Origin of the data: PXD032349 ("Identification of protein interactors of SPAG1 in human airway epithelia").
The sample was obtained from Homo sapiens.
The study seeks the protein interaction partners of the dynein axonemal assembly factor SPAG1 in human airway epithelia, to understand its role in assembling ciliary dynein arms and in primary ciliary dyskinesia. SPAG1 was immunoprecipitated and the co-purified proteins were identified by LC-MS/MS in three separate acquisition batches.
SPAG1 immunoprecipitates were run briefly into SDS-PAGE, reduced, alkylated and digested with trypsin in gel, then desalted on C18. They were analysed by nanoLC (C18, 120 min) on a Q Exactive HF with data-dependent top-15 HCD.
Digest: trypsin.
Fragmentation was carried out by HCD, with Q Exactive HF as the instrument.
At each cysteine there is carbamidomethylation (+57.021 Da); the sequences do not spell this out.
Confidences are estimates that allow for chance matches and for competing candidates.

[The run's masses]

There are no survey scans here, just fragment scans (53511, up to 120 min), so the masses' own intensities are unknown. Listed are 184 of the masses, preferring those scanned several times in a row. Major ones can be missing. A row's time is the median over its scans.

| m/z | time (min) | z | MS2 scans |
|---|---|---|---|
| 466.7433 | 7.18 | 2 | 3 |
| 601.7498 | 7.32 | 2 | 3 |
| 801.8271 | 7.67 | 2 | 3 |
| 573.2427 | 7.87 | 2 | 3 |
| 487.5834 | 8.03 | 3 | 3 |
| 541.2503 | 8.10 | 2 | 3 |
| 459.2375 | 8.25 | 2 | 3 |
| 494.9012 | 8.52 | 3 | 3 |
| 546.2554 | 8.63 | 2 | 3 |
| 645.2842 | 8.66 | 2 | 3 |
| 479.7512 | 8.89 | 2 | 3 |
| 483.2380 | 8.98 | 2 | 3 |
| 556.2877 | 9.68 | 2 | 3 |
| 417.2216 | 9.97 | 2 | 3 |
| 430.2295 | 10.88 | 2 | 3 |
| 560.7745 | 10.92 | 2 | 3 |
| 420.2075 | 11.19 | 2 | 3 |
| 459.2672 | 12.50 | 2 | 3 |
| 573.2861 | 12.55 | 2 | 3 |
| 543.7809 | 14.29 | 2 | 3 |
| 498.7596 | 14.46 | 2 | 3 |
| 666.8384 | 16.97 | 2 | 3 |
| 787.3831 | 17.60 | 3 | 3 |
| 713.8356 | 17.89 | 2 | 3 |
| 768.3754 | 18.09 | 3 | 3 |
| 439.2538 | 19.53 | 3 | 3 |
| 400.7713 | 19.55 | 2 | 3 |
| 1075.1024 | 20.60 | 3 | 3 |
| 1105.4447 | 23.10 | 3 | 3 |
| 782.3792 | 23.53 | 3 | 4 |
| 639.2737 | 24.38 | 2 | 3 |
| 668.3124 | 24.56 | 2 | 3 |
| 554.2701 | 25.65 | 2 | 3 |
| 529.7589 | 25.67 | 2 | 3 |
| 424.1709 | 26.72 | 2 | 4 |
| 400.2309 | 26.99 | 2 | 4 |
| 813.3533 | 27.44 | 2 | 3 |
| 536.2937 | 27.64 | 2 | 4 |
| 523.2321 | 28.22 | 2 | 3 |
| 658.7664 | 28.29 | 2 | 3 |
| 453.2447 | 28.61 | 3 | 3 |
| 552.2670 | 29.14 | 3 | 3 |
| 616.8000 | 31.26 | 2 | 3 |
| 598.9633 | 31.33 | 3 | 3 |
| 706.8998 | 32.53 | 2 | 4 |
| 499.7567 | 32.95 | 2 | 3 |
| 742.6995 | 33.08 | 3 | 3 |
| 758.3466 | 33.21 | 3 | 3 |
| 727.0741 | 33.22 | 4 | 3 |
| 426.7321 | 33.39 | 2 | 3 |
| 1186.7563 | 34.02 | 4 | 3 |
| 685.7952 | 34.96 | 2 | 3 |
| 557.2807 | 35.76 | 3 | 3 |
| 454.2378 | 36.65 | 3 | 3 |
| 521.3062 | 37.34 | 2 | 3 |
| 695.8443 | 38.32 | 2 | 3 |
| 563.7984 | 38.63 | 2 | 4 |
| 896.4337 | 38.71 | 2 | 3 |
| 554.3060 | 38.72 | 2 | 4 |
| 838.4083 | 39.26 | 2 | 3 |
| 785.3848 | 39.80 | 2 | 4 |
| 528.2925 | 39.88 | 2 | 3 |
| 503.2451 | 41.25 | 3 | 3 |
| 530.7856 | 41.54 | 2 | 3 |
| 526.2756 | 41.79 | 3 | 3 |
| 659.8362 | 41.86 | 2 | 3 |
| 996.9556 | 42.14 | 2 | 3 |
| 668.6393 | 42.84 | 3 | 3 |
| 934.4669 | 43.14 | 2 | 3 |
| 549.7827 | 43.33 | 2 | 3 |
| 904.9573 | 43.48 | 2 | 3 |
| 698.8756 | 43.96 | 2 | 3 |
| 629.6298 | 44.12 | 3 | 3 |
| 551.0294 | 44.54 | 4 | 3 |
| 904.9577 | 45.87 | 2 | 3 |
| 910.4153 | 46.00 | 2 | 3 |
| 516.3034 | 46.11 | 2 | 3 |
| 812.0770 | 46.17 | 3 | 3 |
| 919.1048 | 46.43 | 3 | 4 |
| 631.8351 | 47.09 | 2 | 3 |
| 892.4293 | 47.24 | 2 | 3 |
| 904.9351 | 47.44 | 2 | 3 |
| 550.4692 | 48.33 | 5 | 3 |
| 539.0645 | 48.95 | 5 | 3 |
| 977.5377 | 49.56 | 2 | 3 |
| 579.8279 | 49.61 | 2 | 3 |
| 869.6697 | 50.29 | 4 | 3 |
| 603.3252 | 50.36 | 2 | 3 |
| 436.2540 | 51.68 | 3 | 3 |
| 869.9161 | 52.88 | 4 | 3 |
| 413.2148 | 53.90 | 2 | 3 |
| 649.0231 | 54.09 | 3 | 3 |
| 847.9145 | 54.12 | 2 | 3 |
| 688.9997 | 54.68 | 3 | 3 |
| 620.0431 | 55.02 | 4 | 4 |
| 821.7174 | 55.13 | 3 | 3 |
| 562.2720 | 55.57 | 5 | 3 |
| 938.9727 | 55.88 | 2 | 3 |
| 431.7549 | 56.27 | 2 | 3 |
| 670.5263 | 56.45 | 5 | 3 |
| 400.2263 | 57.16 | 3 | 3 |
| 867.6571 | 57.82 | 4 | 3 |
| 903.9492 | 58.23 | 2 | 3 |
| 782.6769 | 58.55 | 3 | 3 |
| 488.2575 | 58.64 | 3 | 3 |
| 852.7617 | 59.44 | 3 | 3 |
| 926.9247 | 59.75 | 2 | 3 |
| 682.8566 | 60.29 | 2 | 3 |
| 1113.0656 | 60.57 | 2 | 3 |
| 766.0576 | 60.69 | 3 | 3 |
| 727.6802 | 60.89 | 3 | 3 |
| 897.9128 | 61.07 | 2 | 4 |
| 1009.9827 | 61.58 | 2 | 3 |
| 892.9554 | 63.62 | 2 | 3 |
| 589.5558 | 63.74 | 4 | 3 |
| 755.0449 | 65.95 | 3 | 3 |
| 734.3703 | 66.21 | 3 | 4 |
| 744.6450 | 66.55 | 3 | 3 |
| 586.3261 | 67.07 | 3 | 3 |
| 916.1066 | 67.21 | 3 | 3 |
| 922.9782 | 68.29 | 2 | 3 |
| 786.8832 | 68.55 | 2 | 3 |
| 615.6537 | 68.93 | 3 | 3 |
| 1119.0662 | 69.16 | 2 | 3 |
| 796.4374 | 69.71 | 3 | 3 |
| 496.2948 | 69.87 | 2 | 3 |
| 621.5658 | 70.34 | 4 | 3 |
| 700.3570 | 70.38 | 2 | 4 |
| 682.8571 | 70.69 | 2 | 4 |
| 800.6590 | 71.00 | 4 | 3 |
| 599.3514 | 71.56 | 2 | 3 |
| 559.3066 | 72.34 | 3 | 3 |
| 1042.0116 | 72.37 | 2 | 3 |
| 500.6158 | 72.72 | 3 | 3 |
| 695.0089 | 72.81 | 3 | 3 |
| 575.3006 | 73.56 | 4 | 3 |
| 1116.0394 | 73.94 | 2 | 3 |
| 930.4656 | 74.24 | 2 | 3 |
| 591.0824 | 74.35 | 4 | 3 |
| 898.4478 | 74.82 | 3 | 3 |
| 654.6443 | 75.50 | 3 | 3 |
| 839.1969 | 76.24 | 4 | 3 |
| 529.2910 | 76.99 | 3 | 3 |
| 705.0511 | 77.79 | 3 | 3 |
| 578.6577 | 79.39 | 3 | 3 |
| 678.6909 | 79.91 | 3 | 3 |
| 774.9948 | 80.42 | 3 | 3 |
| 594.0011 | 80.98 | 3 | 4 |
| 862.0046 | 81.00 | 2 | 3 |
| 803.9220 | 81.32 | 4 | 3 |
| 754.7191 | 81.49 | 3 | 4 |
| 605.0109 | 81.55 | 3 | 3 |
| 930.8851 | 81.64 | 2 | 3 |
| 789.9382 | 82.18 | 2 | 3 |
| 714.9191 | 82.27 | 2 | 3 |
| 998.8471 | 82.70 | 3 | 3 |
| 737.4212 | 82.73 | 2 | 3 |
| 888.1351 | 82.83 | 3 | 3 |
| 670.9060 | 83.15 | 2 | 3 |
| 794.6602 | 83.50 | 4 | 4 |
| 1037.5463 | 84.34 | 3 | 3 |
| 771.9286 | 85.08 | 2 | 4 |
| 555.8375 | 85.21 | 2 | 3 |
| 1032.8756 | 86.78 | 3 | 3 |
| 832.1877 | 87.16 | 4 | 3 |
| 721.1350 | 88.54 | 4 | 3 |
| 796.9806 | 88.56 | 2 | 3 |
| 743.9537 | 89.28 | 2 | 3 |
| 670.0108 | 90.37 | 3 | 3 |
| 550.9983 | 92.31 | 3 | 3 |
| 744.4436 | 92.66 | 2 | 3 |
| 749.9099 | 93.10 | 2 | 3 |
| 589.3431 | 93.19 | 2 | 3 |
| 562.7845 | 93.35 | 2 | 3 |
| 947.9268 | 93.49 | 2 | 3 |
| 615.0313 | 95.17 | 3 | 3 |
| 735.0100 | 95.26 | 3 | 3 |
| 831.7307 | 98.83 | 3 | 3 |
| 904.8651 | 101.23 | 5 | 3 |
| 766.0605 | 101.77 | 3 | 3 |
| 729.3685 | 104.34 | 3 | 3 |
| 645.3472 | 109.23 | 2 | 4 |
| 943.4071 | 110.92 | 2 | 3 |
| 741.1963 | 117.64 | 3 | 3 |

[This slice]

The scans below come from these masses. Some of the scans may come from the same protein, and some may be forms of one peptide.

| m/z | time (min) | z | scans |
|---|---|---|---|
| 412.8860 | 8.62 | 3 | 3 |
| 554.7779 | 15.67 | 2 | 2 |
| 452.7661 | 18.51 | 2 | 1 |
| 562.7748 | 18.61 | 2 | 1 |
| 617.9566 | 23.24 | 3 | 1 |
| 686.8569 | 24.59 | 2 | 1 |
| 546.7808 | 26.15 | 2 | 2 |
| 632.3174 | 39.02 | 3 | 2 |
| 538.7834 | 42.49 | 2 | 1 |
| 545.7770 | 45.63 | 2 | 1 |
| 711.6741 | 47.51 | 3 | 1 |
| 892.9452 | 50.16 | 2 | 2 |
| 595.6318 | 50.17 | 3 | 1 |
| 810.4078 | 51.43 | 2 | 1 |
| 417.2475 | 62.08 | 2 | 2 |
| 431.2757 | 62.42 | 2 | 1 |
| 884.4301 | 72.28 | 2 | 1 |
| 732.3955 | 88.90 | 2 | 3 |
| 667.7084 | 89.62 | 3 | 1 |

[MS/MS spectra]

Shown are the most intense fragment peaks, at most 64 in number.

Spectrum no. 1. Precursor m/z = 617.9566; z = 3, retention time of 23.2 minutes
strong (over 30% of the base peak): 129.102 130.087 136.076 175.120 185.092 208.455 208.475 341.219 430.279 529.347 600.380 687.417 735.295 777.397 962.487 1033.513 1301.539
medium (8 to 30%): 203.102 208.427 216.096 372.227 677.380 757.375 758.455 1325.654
Peak labels: 175.120: y1 +R, 430.279: y4 +AAI, 529.347: y5 +V, 600.380: y6 +A, 687.417: y7 +S, 758.455: y8 +A, 216.096: b2 +SQ, 735.295: b6
Suggested sequence: SQM(ox)KEDPDM(ox)ASAVAAIR
Reliability: 99%
Other candidates: none close

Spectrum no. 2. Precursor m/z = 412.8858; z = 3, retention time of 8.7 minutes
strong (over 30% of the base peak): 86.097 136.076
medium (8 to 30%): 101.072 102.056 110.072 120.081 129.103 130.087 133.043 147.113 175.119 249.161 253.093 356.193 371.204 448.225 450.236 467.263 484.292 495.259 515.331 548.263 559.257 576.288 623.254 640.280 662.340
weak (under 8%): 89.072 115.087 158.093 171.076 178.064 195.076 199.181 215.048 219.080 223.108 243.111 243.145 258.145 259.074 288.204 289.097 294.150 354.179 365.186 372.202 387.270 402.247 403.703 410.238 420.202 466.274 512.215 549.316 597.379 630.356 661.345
Peak labels: 147.113: y1 +K, 294.150: y2 +M(ox), 365.186: y3 +A, 512.215: y4 +M(ox), 640.280: y5 +Q, 243.145: b2 +KN, 371.204: b3 +Q, 484.292: b4 +L, 597.379: b5 +I, 129.103: y1-H2O, 130.087: y1-NH3, 448.225: y4-CH4SO, 623.254: y5-NH3, 354.179: b3-NH3, 466.274: b4-H2O, 467.263: b4-NH3, 356.193: internal NQL, 86.097: imm. L/I, 101.072: imm. Q
Suggested sequence: KNQLIQM(ox)AM(ox)K
Reliability: 99%
Other candidates: none close

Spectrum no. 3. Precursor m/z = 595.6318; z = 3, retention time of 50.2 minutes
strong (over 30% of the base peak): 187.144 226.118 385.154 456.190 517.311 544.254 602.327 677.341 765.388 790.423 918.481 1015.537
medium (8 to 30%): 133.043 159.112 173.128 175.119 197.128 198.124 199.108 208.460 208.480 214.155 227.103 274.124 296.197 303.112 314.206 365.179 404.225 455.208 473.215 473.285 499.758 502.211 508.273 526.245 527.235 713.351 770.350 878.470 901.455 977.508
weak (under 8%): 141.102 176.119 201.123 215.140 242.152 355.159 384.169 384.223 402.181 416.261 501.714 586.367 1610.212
Peak labels: 175.119: y1 +R, 404.225: y3 +QT, 517.311: y4 +L, 677.341: y5 +C, 790.423: y6 +L, 918.481: y7 +Q, 1015.537: y8 +P, 508.273: y8++, 242.152: b2 +QL, 402.181: b3 +C, 473.215: b4 +A, 544.254: b5 +A, 770.350: b7 +PE, 901.455: y7-NH3, 499.758: y8-NH3++, 384.169: b3-H2O, 385.154: b3-NH3, 455.208: b4-H2O, 456.190: b4-NH3, 526.245: b5-H2O, 527.235: b5-NH3, 214.155: a2, 198.124: internal PQ-CO, 199.108: internal PE-CO, 226.118: internal PQ, 227.103: internal PE, 274.124: internal LC, 303.112: internal CAA, 355.159: internal EPQ, 133.043: imm. C(cam)
Suggested sequence: QLCAAPEPQLCLQTR
Reliability: 99%
Other candidates: none close

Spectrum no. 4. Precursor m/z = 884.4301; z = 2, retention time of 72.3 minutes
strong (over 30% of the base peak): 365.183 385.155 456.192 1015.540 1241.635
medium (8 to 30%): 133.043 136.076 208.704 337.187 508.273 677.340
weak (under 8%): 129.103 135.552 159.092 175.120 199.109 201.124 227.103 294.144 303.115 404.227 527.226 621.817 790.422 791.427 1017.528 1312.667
Compared with scan 3, this peptide measures about 17.03 Da lighter. The peaks in common include scan 3's y1, y3, y5, y6, y8 and y8++. Shifted by that mass: scan 3's b3 to 385.155, b4 to 456.192, b5 to 527.226.
Peak labels: 175.120: y1 +R, 404.227: y3 +QT, 677.340: y5 +CL, 790.422: y6 +L, 1015.540: y8 +PQ, 508.273: y8++, 1241.635: y10 +PE, 1312.667: y11 +A, 385.155: b3 +(pyro)-QLC, 456.192: b4 +A, 527.226: b5 +A, 199.109: internal PE-CO, 227.103: internal PE, 303.115: internal CAA, 133.043: imm. C(cam), 791.427: y6 13C
Suggested sequence: (pyro)-QLCAAPEPQLCLQTR
Reliability: 99%
Other candidates: none close

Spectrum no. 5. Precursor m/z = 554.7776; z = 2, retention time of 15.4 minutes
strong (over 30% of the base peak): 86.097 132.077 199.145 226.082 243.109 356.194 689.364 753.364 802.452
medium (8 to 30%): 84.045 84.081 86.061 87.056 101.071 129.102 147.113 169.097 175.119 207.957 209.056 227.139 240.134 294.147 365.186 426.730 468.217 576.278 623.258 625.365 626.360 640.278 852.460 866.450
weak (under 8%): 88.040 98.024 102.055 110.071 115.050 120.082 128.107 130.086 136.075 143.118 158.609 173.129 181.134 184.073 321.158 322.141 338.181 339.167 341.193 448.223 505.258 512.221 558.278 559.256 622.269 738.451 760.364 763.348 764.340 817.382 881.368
Against scan 2, this peptide measures about 128.09 Da lighter. Shared peaks include scan 2's y1, y2, y3, y4 and y5. Moved by the same mass: that scan's b3 to 243.109 (b2 here), b4 to 356.194 (b3 here).
Peak labels: 147.113: y1 +K, 294.147: y2 +M(ox), 365.186: y3 +A, 512.221: y4 +M(ox), 640.278: y5 +Q, 753.364: y6 +I, 866.450: y7 +L, 243.109: b2 +NQ, 356.194: b3 +L, 129.102: y1-H2O, 130.086: y1-NH3, 448.223: y4-CH4SO, 576.278: y5-CH4SO, 623.258: y5-NH3, 689.364: y6-CH4SO, 802.452: y7-CH4SO, 226.082: b2-NH3, 338.181: b3-H2O, 339.167: b3-NH3, 87.056: a1, 84.045: imm. Q-NH3, 84.081: imm. K-NH3, 86.097: imm. L/I, 101.071: imm. Q
Suggested sequence: NQLIQM(ox)AM(ox)K
Reliability: 99%
Other candidates: none close

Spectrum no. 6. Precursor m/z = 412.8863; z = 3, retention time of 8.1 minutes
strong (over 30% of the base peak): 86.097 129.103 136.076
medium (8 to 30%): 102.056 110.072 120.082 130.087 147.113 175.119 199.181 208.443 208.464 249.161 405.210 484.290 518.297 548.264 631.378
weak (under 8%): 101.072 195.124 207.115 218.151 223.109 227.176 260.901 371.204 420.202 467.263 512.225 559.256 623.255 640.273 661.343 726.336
The same precursor as scan 2. Shared peaks include scan 2's b3, b4, y1, y4 and y5.
Peak labels: 147.113: y1 +K, 512.225: y4 +M(ox)AM(ox), 640.273: y5 +Q, 371.204: b3 +KNQ, 484.290: b4 +L, 129.103: y1-H2O, 130.087: y1-NH3, 623.255: y5-NH3, 467.263: b4-NH3, 86.097: imm. L/I, 101.072: imm. Q
Suggested sequence: KNQLIQM(ox)AM(ox)K
Reliability: 99%
Other candidates: none close

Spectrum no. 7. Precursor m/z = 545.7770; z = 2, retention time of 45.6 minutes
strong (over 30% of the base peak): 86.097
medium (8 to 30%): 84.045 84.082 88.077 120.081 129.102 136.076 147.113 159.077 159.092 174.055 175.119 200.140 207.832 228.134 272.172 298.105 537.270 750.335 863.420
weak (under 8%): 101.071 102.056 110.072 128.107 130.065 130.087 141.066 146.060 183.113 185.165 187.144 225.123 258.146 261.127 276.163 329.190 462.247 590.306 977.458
Peak labels: 175.119: y1 +R, 462.247: y3 +WT, 590.306: y4 +Q, 750.335: y5 +C, 863.420: y6 +L, 977.458: y7 +N, 228.134: b2 +IN, 200.140: a2, 84.045: imm. Q-NH3, 86.097: imm. L/I, 101.071: imm. Q, 159.092: imm. W
Suggested sequence: INLCQWTR
Reliability: 99%
Other candidates: none close

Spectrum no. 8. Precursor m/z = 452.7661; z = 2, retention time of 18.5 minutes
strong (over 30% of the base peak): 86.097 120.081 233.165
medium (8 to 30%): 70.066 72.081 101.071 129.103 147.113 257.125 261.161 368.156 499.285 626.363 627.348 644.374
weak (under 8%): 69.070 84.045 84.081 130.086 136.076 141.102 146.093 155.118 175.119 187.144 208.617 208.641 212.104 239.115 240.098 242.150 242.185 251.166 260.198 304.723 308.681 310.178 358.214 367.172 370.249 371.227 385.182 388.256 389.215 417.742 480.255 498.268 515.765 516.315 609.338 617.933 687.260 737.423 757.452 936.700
Peak labels: 147.113: y1 +K, 260.198: y2 +L, 388.256: y3 +Q, 516.315: y4 +Q, 644.374: y5 +Q, 757.452: y6 +I, 261.161: b2 +FI, 389.215: b3 +Q, 129.103: y1-H2O, 130.086: y1-NH3, 242.185: y2-H2O, 371.227: y3-NH3, 499.285: y4-NH3, 627.348: y5-NH3, 233.165: a2, 242.150: internal IQ, 257.125: internal QQ, 385.182: internal QQQ, 498.268: internal IQQQ, 84.045: imm. Q-NH3, 84.081: imm. K-NH3, 86.097: imm. L/I, 101.071: imm. Q, 120.081: imm. F
Suggested sequence: FIQQQLK
Reliability: 99%
Other candidates: none close

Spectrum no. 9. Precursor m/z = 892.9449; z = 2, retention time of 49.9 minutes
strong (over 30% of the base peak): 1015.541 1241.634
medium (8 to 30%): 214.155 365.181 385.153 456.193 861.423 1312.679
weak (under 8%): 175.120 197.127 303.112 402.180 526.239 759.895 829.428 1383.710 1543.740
The same neutral mass as scan 3, in a different charge state and at about the same time. Recurring here: scan 3's b3, y1 and y8.
Peak labels: 175.120: y1 +R, 1015.541: y8, 1241.634: y10 +PE, 1312.679: y11 +A, 1383.710: y12 +A, 1543.740: y13 +C, 402.180: b3 +QLC, 385.153: b3-NH3, 456.193: b4-NH3, 214.155: a2, 303.112: internal CAA
Suggested sequence: QLCAAPEPQLCLQTR
Reliability: 90%
Other candidates: none close

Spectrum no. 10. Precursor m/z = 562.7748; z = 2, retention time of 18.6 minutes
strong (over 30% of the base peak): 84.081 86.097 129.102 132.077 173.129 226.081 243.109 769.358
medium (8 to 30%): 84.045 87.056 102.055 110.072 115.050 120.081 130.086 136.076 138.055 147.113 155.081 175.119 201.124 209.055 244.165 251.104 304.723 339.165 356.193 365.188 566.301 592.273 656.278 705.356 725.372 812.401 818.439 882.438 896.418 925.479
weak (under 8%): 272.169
Against scan 5, the neutral mass is about 15.99 Da heavier. Recurring here: that scan's b2, b3, y1 and y3. Shifted by that mass: scan 5's y5 to 656.278, y6 to 769.358, y7 to 882.438.
Peak labels: 147.113: y1 +K, 365.188: y3 +AM(ox), 656.278: y5 +QM(diox), 769.358: y6 +I, 882.438: y7 +L, 243.109: b2 +NQ, 356.193: b3 +L, 129.102: y1-H2O, 130.086: y1-NH3, 592.273: y5-CH4SO, 705.356: y6-CH4SO, 818.439: y7-CH4SO, 226.081: b2-NH3, 339.165: b3-NH3, 87.056: a1, 84.045: imm. Q-NH3, 84.081: imm. K-NH3, 86.097: imm. L/I
Suggested sequence: NQLIQM(diox)AM(ox)K
Reliability: 90%
Other candidates: none close

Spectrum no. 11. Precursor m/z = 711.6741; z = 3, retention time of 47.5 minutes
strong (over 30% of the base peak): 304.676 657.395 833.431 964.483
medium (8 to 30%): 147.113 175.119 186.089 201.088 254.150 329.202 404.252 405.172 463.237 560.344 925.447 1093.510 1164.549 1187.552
Peak labels: 147.113: y1 +K, 404.252: y4 +LGS, 560.344: y6 +GV, 657.395: y7 +P, 329.202: y7++, 925.447: b8, 463.237: b8++, 1187.552: b10 +FD, 254.150: internal PGV
Suggested sequence: SAYLHPQQFDCEPGVLGSK
Reliability: 90%
Other candidates: none close

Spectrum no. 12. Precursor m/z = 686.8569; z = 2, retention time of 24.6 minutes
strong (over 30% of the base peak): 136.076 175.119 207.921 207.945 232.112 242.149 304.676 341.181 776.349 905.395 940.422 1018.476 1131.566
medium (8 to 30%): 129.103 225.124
Peak labels: 175.119: y1 +R, 776.349: y6, 905.395: y7 +E, 1018.476: y8 +L, 1131.566: y9 +L, 242.149: b2 +LQ, 225.124: b2-NH3
Suggested sequence: LQLLEDDKENR
Reliability: 99%
Other candidates: none close

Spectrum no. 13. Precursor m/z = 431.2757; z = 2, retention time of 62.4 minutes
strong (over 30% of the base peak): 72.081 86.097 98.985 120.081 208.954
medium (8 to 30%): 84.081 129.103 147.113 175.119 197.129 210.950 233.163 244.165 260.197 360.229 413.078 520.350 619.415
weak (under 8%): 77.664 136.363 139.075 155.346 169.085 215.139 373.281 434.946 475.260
Peak labels: 147.113: y1 +K, 260.197: y2 +I, 373.281: y3 +L, 520.350: y4 +F, 619.415: y5 +V, 129.103: y1-H2O, 215.139: a2, 360.229: internal IVF, 72.081: imm. V, 84.081: imm. K-NH3, 86.097: imm. L/I, 120.081: imm. F
Suggested sequence: EIVFLIK
Reliability: 98%
Other candidates: none close

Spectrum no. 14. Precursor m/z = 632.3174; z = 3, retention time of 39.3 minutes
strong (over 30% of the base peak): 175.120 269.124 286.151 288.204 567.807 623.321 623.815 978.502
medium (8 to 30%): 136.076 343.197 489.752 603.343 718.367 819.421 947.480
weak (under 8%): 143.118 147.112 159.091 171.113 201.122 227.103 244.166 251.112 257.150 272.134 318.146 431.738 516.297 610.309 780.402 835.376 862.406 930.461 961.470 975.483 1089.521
Peak labels: 175.120: y1 +R, 288.204: y2 +L, 603.343: y5 +SID, 718.367: y6 +D, 819.421: y7 +T, 947.480: y8 +Q, 835.376: b7, 623.815: y11-H2O++, 251.112: b4-NH3++, 930.461: b8-H2O, 318.146: internal LM(ox)G, 343.197: internal IQT
Suggested sequence: M(ox)KQNLM(ox)GIQTDSIDLR
Reliability: 90%
Other candidates: none close

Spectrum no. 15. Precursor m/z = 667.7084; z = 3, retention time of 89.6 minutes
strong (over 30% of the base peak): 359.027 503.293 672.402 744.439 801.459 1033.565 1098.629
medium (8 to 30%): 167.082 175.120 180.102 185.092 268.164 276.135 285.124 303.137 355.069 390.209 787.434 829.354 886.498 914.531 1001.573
Peak labels: 175.120: y1 +R, 390.209: y3 +QS, 503.293: y4 +L, 744.439: y7 +AGL, 801.459: y8 +G, 1001.573: y10 +SL, 1098.629: y11 +P, 268.164: b3-H2O, 167.082: internal PS-H2O, 185.092: internal PS, 276.135: internal FQ
Suggested sequence: VSVFQTQLPSLGAGLLQSR
Reliability: 90%
Other candidates: none close

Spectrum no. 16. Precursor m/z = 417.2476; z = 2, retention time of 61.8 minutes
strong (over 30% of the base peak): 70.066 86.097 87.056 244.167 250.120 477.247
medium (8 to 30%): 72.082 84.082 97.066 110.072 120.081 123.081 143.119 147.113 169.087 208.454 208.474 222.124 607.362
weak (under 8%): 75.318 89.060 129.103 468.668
Peak labels: 147.113: y1 +K, 244.167: y2 +P, 477.247: b4, 129.103: y1-H2O, 70.066: imm. P, 84.082: imm. K-NH3, 86.097: imm. L/I, 110.072: imm. H
Suggested sequence: EPIHIPK
Reliability: 85%
Other candidates: none close

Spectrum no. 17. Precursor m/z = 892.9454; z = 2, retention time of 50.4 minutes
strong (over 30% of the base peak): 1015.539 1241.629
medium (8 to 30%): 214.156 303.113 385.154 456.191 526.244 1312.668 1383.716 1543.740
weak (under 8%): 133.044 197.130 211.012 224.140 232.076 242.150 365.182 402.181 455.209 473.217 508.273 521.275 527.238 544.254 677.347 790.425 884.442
The same precursor as scan 9. Shared peaks include that scan's b3, y8, y10, y11, y12 and y13.
Peak labels: 677.347: y5, 790.425: y6 +L, 1015.539: y8 +PQ, 508.273: y8++, 1241.629: y10 +PE, 1312.668: y11 +A, 1383.716: y12 +A, 1543.740: y13 +C, 242.150: b2 +QL, 402.181: b3 +C, 473.217: b4 +A, 544.254: b5 +A, 224.140: b2-H2O, 385.154: b3-NH3, 455.209: b4-H2O, 456.191: b4-NH3, 526.244: b5-H2O, 214.156: a2, 884.442: p-NH3++, 232.076: internal CA, 303.113: internal CAA, 133.044: imm. C(cam)
Suggested sequence: QLCAAPEPQLCLQTR
Reliability: 99%
Other candidates: none close

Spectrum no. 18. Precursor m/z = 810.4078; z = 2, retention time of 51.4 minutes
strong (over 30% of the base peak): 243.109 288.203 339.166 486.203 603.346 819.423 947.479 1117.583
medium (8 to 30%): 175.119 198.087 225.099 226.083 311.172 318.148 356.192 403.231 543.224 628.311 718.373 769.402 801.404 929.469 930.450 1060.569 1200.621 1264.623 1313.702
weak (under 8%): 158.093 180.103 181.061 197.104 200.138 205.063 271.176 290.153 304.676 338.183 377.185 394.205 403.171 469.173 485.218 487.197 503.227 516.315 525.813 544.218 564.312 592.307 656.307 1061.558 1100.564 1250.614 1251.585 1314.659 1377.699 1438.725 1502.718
Relative to scan 14, this peptide measures about 275.13 Da lighter. Shared peaks include scan 14's y1, y2, y5, y6, y7 and y8.
Peak labels: 175.119: y1 +R, 288.203: y2 +L, 403.231: y3 +D, 516.315: y4 +I, 603.346: y5 +S, 718.373: y6 +D, 819.423: y7 +T, 947.479: y8 +Q, 1060.569: y9 +I, 1117.583: y10 +G, 1264.623: y11 +M(ox), 1377.699: y12 +L, 243.109: b2 +QN, 356.192: b3 +L, 503.227: b4 +M(ox), 158.093: y1-NH3, 271.176: y2-NH3, 929.469: y8-H2O, 930.450: y8-NH3, 1100.564: y10-NH3, 1200.621: y11-CH4SO, 1313.702: y12-CH4SO, 225.099: b2-H2O, 226.083: b2-NH3, 338.183: b3-H2O, 339.166: b3-NH3, 485.218: b4-H2O, 486.203: b4-NH3, 543.224: b5-NH3, 656.307: b6-NH3, 205.063: internal M(ox)G, 318.148: internal LM(ox)G
Suggested sequence: QNLM(ox)GIQTDSIDLR
Reliability: 99%
Other candidates: none close

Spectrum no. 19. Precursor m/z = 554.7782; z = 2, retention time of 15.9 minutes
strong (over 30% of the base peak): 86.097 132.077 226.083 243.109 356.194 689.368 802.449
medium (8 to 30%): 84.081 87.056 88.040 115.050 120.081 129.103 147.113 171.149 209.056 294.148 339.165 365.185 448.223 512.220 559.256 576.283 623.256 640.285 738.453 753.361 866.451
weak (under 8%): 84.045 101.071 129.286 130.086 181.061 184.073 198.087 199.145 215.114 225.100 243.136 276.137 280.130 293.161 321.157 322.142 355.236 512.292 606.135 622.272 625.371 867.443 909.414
Same precursor as scan 5. The peaks in common include that scan's b3, y1, y2, y3, y4, y5, y6 and y7.
Peak labels: 147.113: y1 +K, 294.148: y2 +M(ox), 365.185: y3 +A, 512.220: y4 +M(ox), 640.285: y5 +Q, 753.361: y6 +I, 866.451: y7 +L, 243.109: b2 +NQ, 356.194: b3 +L, 129.103: y1-H2O, 130.086: y1-NH3, 276.137: y2-H2O, 448.223: y4-CH4SO, 576.283: y5-CH4SO, 623.256: y5-NH3, 689.368: y6-CH4SO, 802.449: y7-CH4SO, 225.100: b2-H2O, 226.083: b2-NH3, 339.165: b3-NH3, 87.056: a1, 215.114: a2, 355.236: internal QLI, 84.045: imm. Q-NH3, 84.081: imm. K-NH3, 86.097: imm. L/I, 101.071: imm. Q
Suggested sequence: NQLIQM(ox)AM(ox)K
Reliability: 99%
Other candidates: none close

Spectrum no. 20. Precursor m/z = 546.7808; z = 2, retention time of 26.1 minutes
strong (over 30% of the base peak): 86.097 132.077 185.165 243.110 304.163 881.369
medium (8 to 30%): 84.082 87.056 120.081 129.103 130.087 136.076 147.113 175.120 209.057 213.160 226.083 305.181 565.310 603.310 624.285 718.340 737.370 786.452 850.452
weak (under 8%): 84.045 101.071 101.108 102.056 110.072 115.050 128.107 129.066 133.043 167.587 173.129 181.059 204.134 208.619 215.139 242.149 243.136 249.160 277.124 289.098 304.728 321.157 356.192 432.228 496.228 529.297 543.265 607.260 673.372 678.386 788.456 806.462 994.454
Against scan 5, this peptide measures about 15.99 Da lighter. The peaks in common include scan 5's b2, b3 and y1. Moved by the same mass: scan 5's y4 to 496.228, y5 to 624.285, y6 to 737.370, y7 to 850.452.
Peak labels: 147.113: y1 +K, 496.228: y4 +MAM(ox), 624.285: y5 +Q, 737.370: y6 +I, 850.452: y7 +L, 243.110: b2 +NQ, 356.192: b3 +L, 129.103: y1-H2O, 130.087: y1-NH3, 277.124: y2-NH3, 432.228: y4-CH4SO, 607.260: y5-NH3, 673.372: y6-CH4SO, 786.452: y7-CH4SO, 226.083: b2-NH3, 87.056: a1, 84.045: imm. Q-NH3, 84.082: imm. K-NH3, 86.097: imm. L/I, 101.071: imm. Q, 101.108: imm. K
Suggested sequence: NQLIQMAM(ox)K
Reliability: 50%
Other candidates: NQLIQM(ox)AMK, 45%
The doubt is over which residue is modified.

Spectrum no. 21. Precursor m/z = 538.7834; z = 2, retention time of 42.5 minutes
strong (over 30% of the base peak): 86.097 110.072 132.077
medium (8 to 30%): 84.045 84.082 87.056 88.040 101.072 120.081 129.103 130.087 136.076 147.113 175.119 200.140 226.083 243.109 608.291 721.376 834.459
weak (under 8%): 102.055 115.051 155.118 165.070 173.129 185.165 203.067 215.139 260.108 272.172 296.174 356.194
Relative to scan 5, this peptide measures about 31.99 Da lighter. Shared peaks include scan 5's b2, b3 and y1. Moved by the same mass: scan 5's y5 to 608.291, y6 to 721.376, y7 to 834.459.
Peak labels: 147.113: y1 +K, 608.291: y5, 721.376: y6 +I, 834.459: y7 +L, 243.109: b2 +NQ, 356.194: b3 +L, 129.103: y1-H2O, 130.087: y1-NH3, 226.083: b2-NH3, 87.056: a1, 260.108: internal QM, 84.045: imm. Q-NH3, 84.082: imm. K-NH3, 86.097: imm. L/I, 101.072: imm. Q
Suggested sequence: NQLIQMAMK
Reliability: 99%
Other candidates: none close

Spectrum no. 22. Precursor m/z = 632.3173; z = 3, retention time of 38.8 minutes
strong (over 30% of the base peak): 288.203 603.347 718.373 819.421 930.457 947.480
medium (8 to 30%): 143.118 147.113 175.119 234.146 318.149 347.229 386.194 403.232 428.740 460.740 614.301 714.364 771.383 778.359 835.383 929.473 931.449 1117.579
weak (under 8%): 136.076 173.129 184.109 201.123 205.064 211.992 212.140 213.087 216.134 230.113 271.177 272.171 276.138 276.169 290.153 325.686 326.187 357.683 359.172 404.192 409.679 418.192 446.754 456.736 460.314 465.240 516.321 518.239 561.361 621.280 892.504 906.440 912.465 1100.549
The same precursor as scan 14. Recurring here: that scan's b7, y1, y2, y5, y6, y7 and y8.
Peak labels: 175.119: y1 +R, 288.203: y2 +L, 403.232: y3 +D, 516.321: y4 +I, 603.347: y5 +S, 718.373: y6 +D, 819.421: y7 +T, 947.480: y8 +Q, 1117.579: y10 +GI, 276.138: b2 +M(ox)K, 404.192: b3 +Q, 518.239: b4 +N, 778.359: b6 +LM(ox), 835.383: b7 +G, 418.192: b7++, 271.177: y2-NH3, 929.473: y8-H2O, 465.240: y8-H2O++, 1100.549: y10-NH3, 212.140: b2-CH4SO, 614.301: b5-NH3, 714.364: b6-CH4SO, 771.383: b7-CH4SO, 409.679: b7-NH3++, 930.457: b8-H2O, 931.449: b8-NH3, 173.129: internal SI-CO, 201.123: internal SI, 205.064: internal M(ox)G, 230.113: internal QT, 318.149: internal LM(ox)G
Suggested sequence: M(ox)KQNLM(ox)GIQTDSIDLR
Reliability: 99%
Other candidates: none close

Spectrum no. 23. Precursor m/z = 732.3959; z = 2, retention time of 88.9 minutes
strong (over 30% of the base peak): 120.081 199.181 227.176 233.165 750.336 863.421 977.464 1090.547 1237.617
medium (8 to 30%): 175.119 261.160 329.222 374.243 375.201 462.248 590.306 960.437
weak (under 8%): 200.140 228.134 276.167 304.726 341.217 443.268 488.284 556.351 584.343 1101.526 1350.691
Compared with scan 7, the neutral mass is about 373.24 Da heavier. Recurring here: that scan's y1, y3, y4, y5, y6 and y7.
Peak labels: 175.119: y1 +R, 276.167: y2 +T, 462.248: y3 +W, 590.306: y4 +Q, 750.336: y5 +C, 863.421: y6 +L, 977.464: y7 +N, 1090.547: y8 +I, 1237.617: y9 +F, 1350.691: y10 +L, 227.176: b2 +IL, 374.243: b3 +F, 960.437: y7-NH3, 584.343: b5-NH3, 199.181: a2, 200.140: internal IN-CO, 228.134: internal IN, 233.165: internal LF-CO, 261.160: internal LF, 341.217: internal INL, 375.201: internal FIN, 488.284: internal LFIN, 120.081: imm. F
Suggested sequence: ILFINLCQWTR
Reliability: 99%
Other candidates: none close

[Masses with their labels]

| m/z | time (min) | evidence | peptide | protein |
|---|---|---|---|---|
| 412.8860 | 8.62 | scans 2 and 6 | KNQLIQM(ox)AM(ox)K | PIH1D2 |
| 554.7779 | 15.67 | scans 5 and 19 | NQLIQM(ox)AM(ox)K | PIH1D2 |
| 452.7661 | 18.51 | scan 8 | FIQQQLK | PIH1D2 |
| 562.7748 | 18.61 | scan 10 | NQLIQM(diox)AM(ox)K | PIH1D2 |
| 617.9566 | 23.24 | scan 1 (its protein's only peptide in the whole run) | SQM(ox)KEDPDM(ox)ASAVAAIR | EIF2B1 (rests on one peptide) |
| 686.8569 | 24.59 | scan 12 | LQLLEDDKENR | PARP1 |
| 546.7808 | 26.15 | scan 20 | NQLIQMAM(ox)K (site uncertain) | PIH1D2 |
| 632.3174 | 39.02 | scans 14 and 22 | M(ox)KQNLM(ox)GIQTDSIDLR | PIH1D2 |
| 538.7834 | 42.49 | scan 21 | NQLIQMAMK | PIH1D2 |
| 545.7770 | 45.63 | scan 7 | INLCQWTR | PIH1D2 |
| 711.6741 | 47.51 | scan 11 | SAYLHPQQFDCEPGVLGSK | TRIM26 |
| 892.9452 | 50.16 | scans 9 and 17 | QLCAAPEPQLCLQTR | PIH1D2 |
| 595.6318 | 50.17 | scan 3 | QLCAAPEPQLCLQTR | PIH1D2 |
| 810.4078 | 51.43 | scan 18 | QNLM(ox)GIQTDSIDLR | PIH1D2 |
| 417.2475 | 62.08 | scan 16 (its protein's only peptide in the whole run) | EPIHIPK | TRIO (rests on one peptide) |
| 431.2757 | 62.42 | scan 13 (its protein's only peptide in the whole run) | EIVFLIK | TC2N (rests on one peptide) |
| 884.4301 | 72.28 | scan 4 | (pyro)-QLCAAPEPQLCLQTR | PIH1D2 |
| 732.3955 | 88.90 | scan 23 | ILFINLCQWTR | PIH1D2 |
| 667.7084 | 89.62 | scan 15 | VSVFQTQLPSLGAGLLQSR | SEC24B |

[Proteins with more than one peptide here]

- Scans 2, 3, 4, 5, 6, 7, 8, 9, 10, 14, 17, 18, 19, 20, 21, 22 and 23: 8 peptides of PIH1 domain-containing protein 2 (PIH1D2, Q8WWB5). These scans cover residues 33-39, 43-57, 65-75, 125-134 and 162-177 of its 315 residues.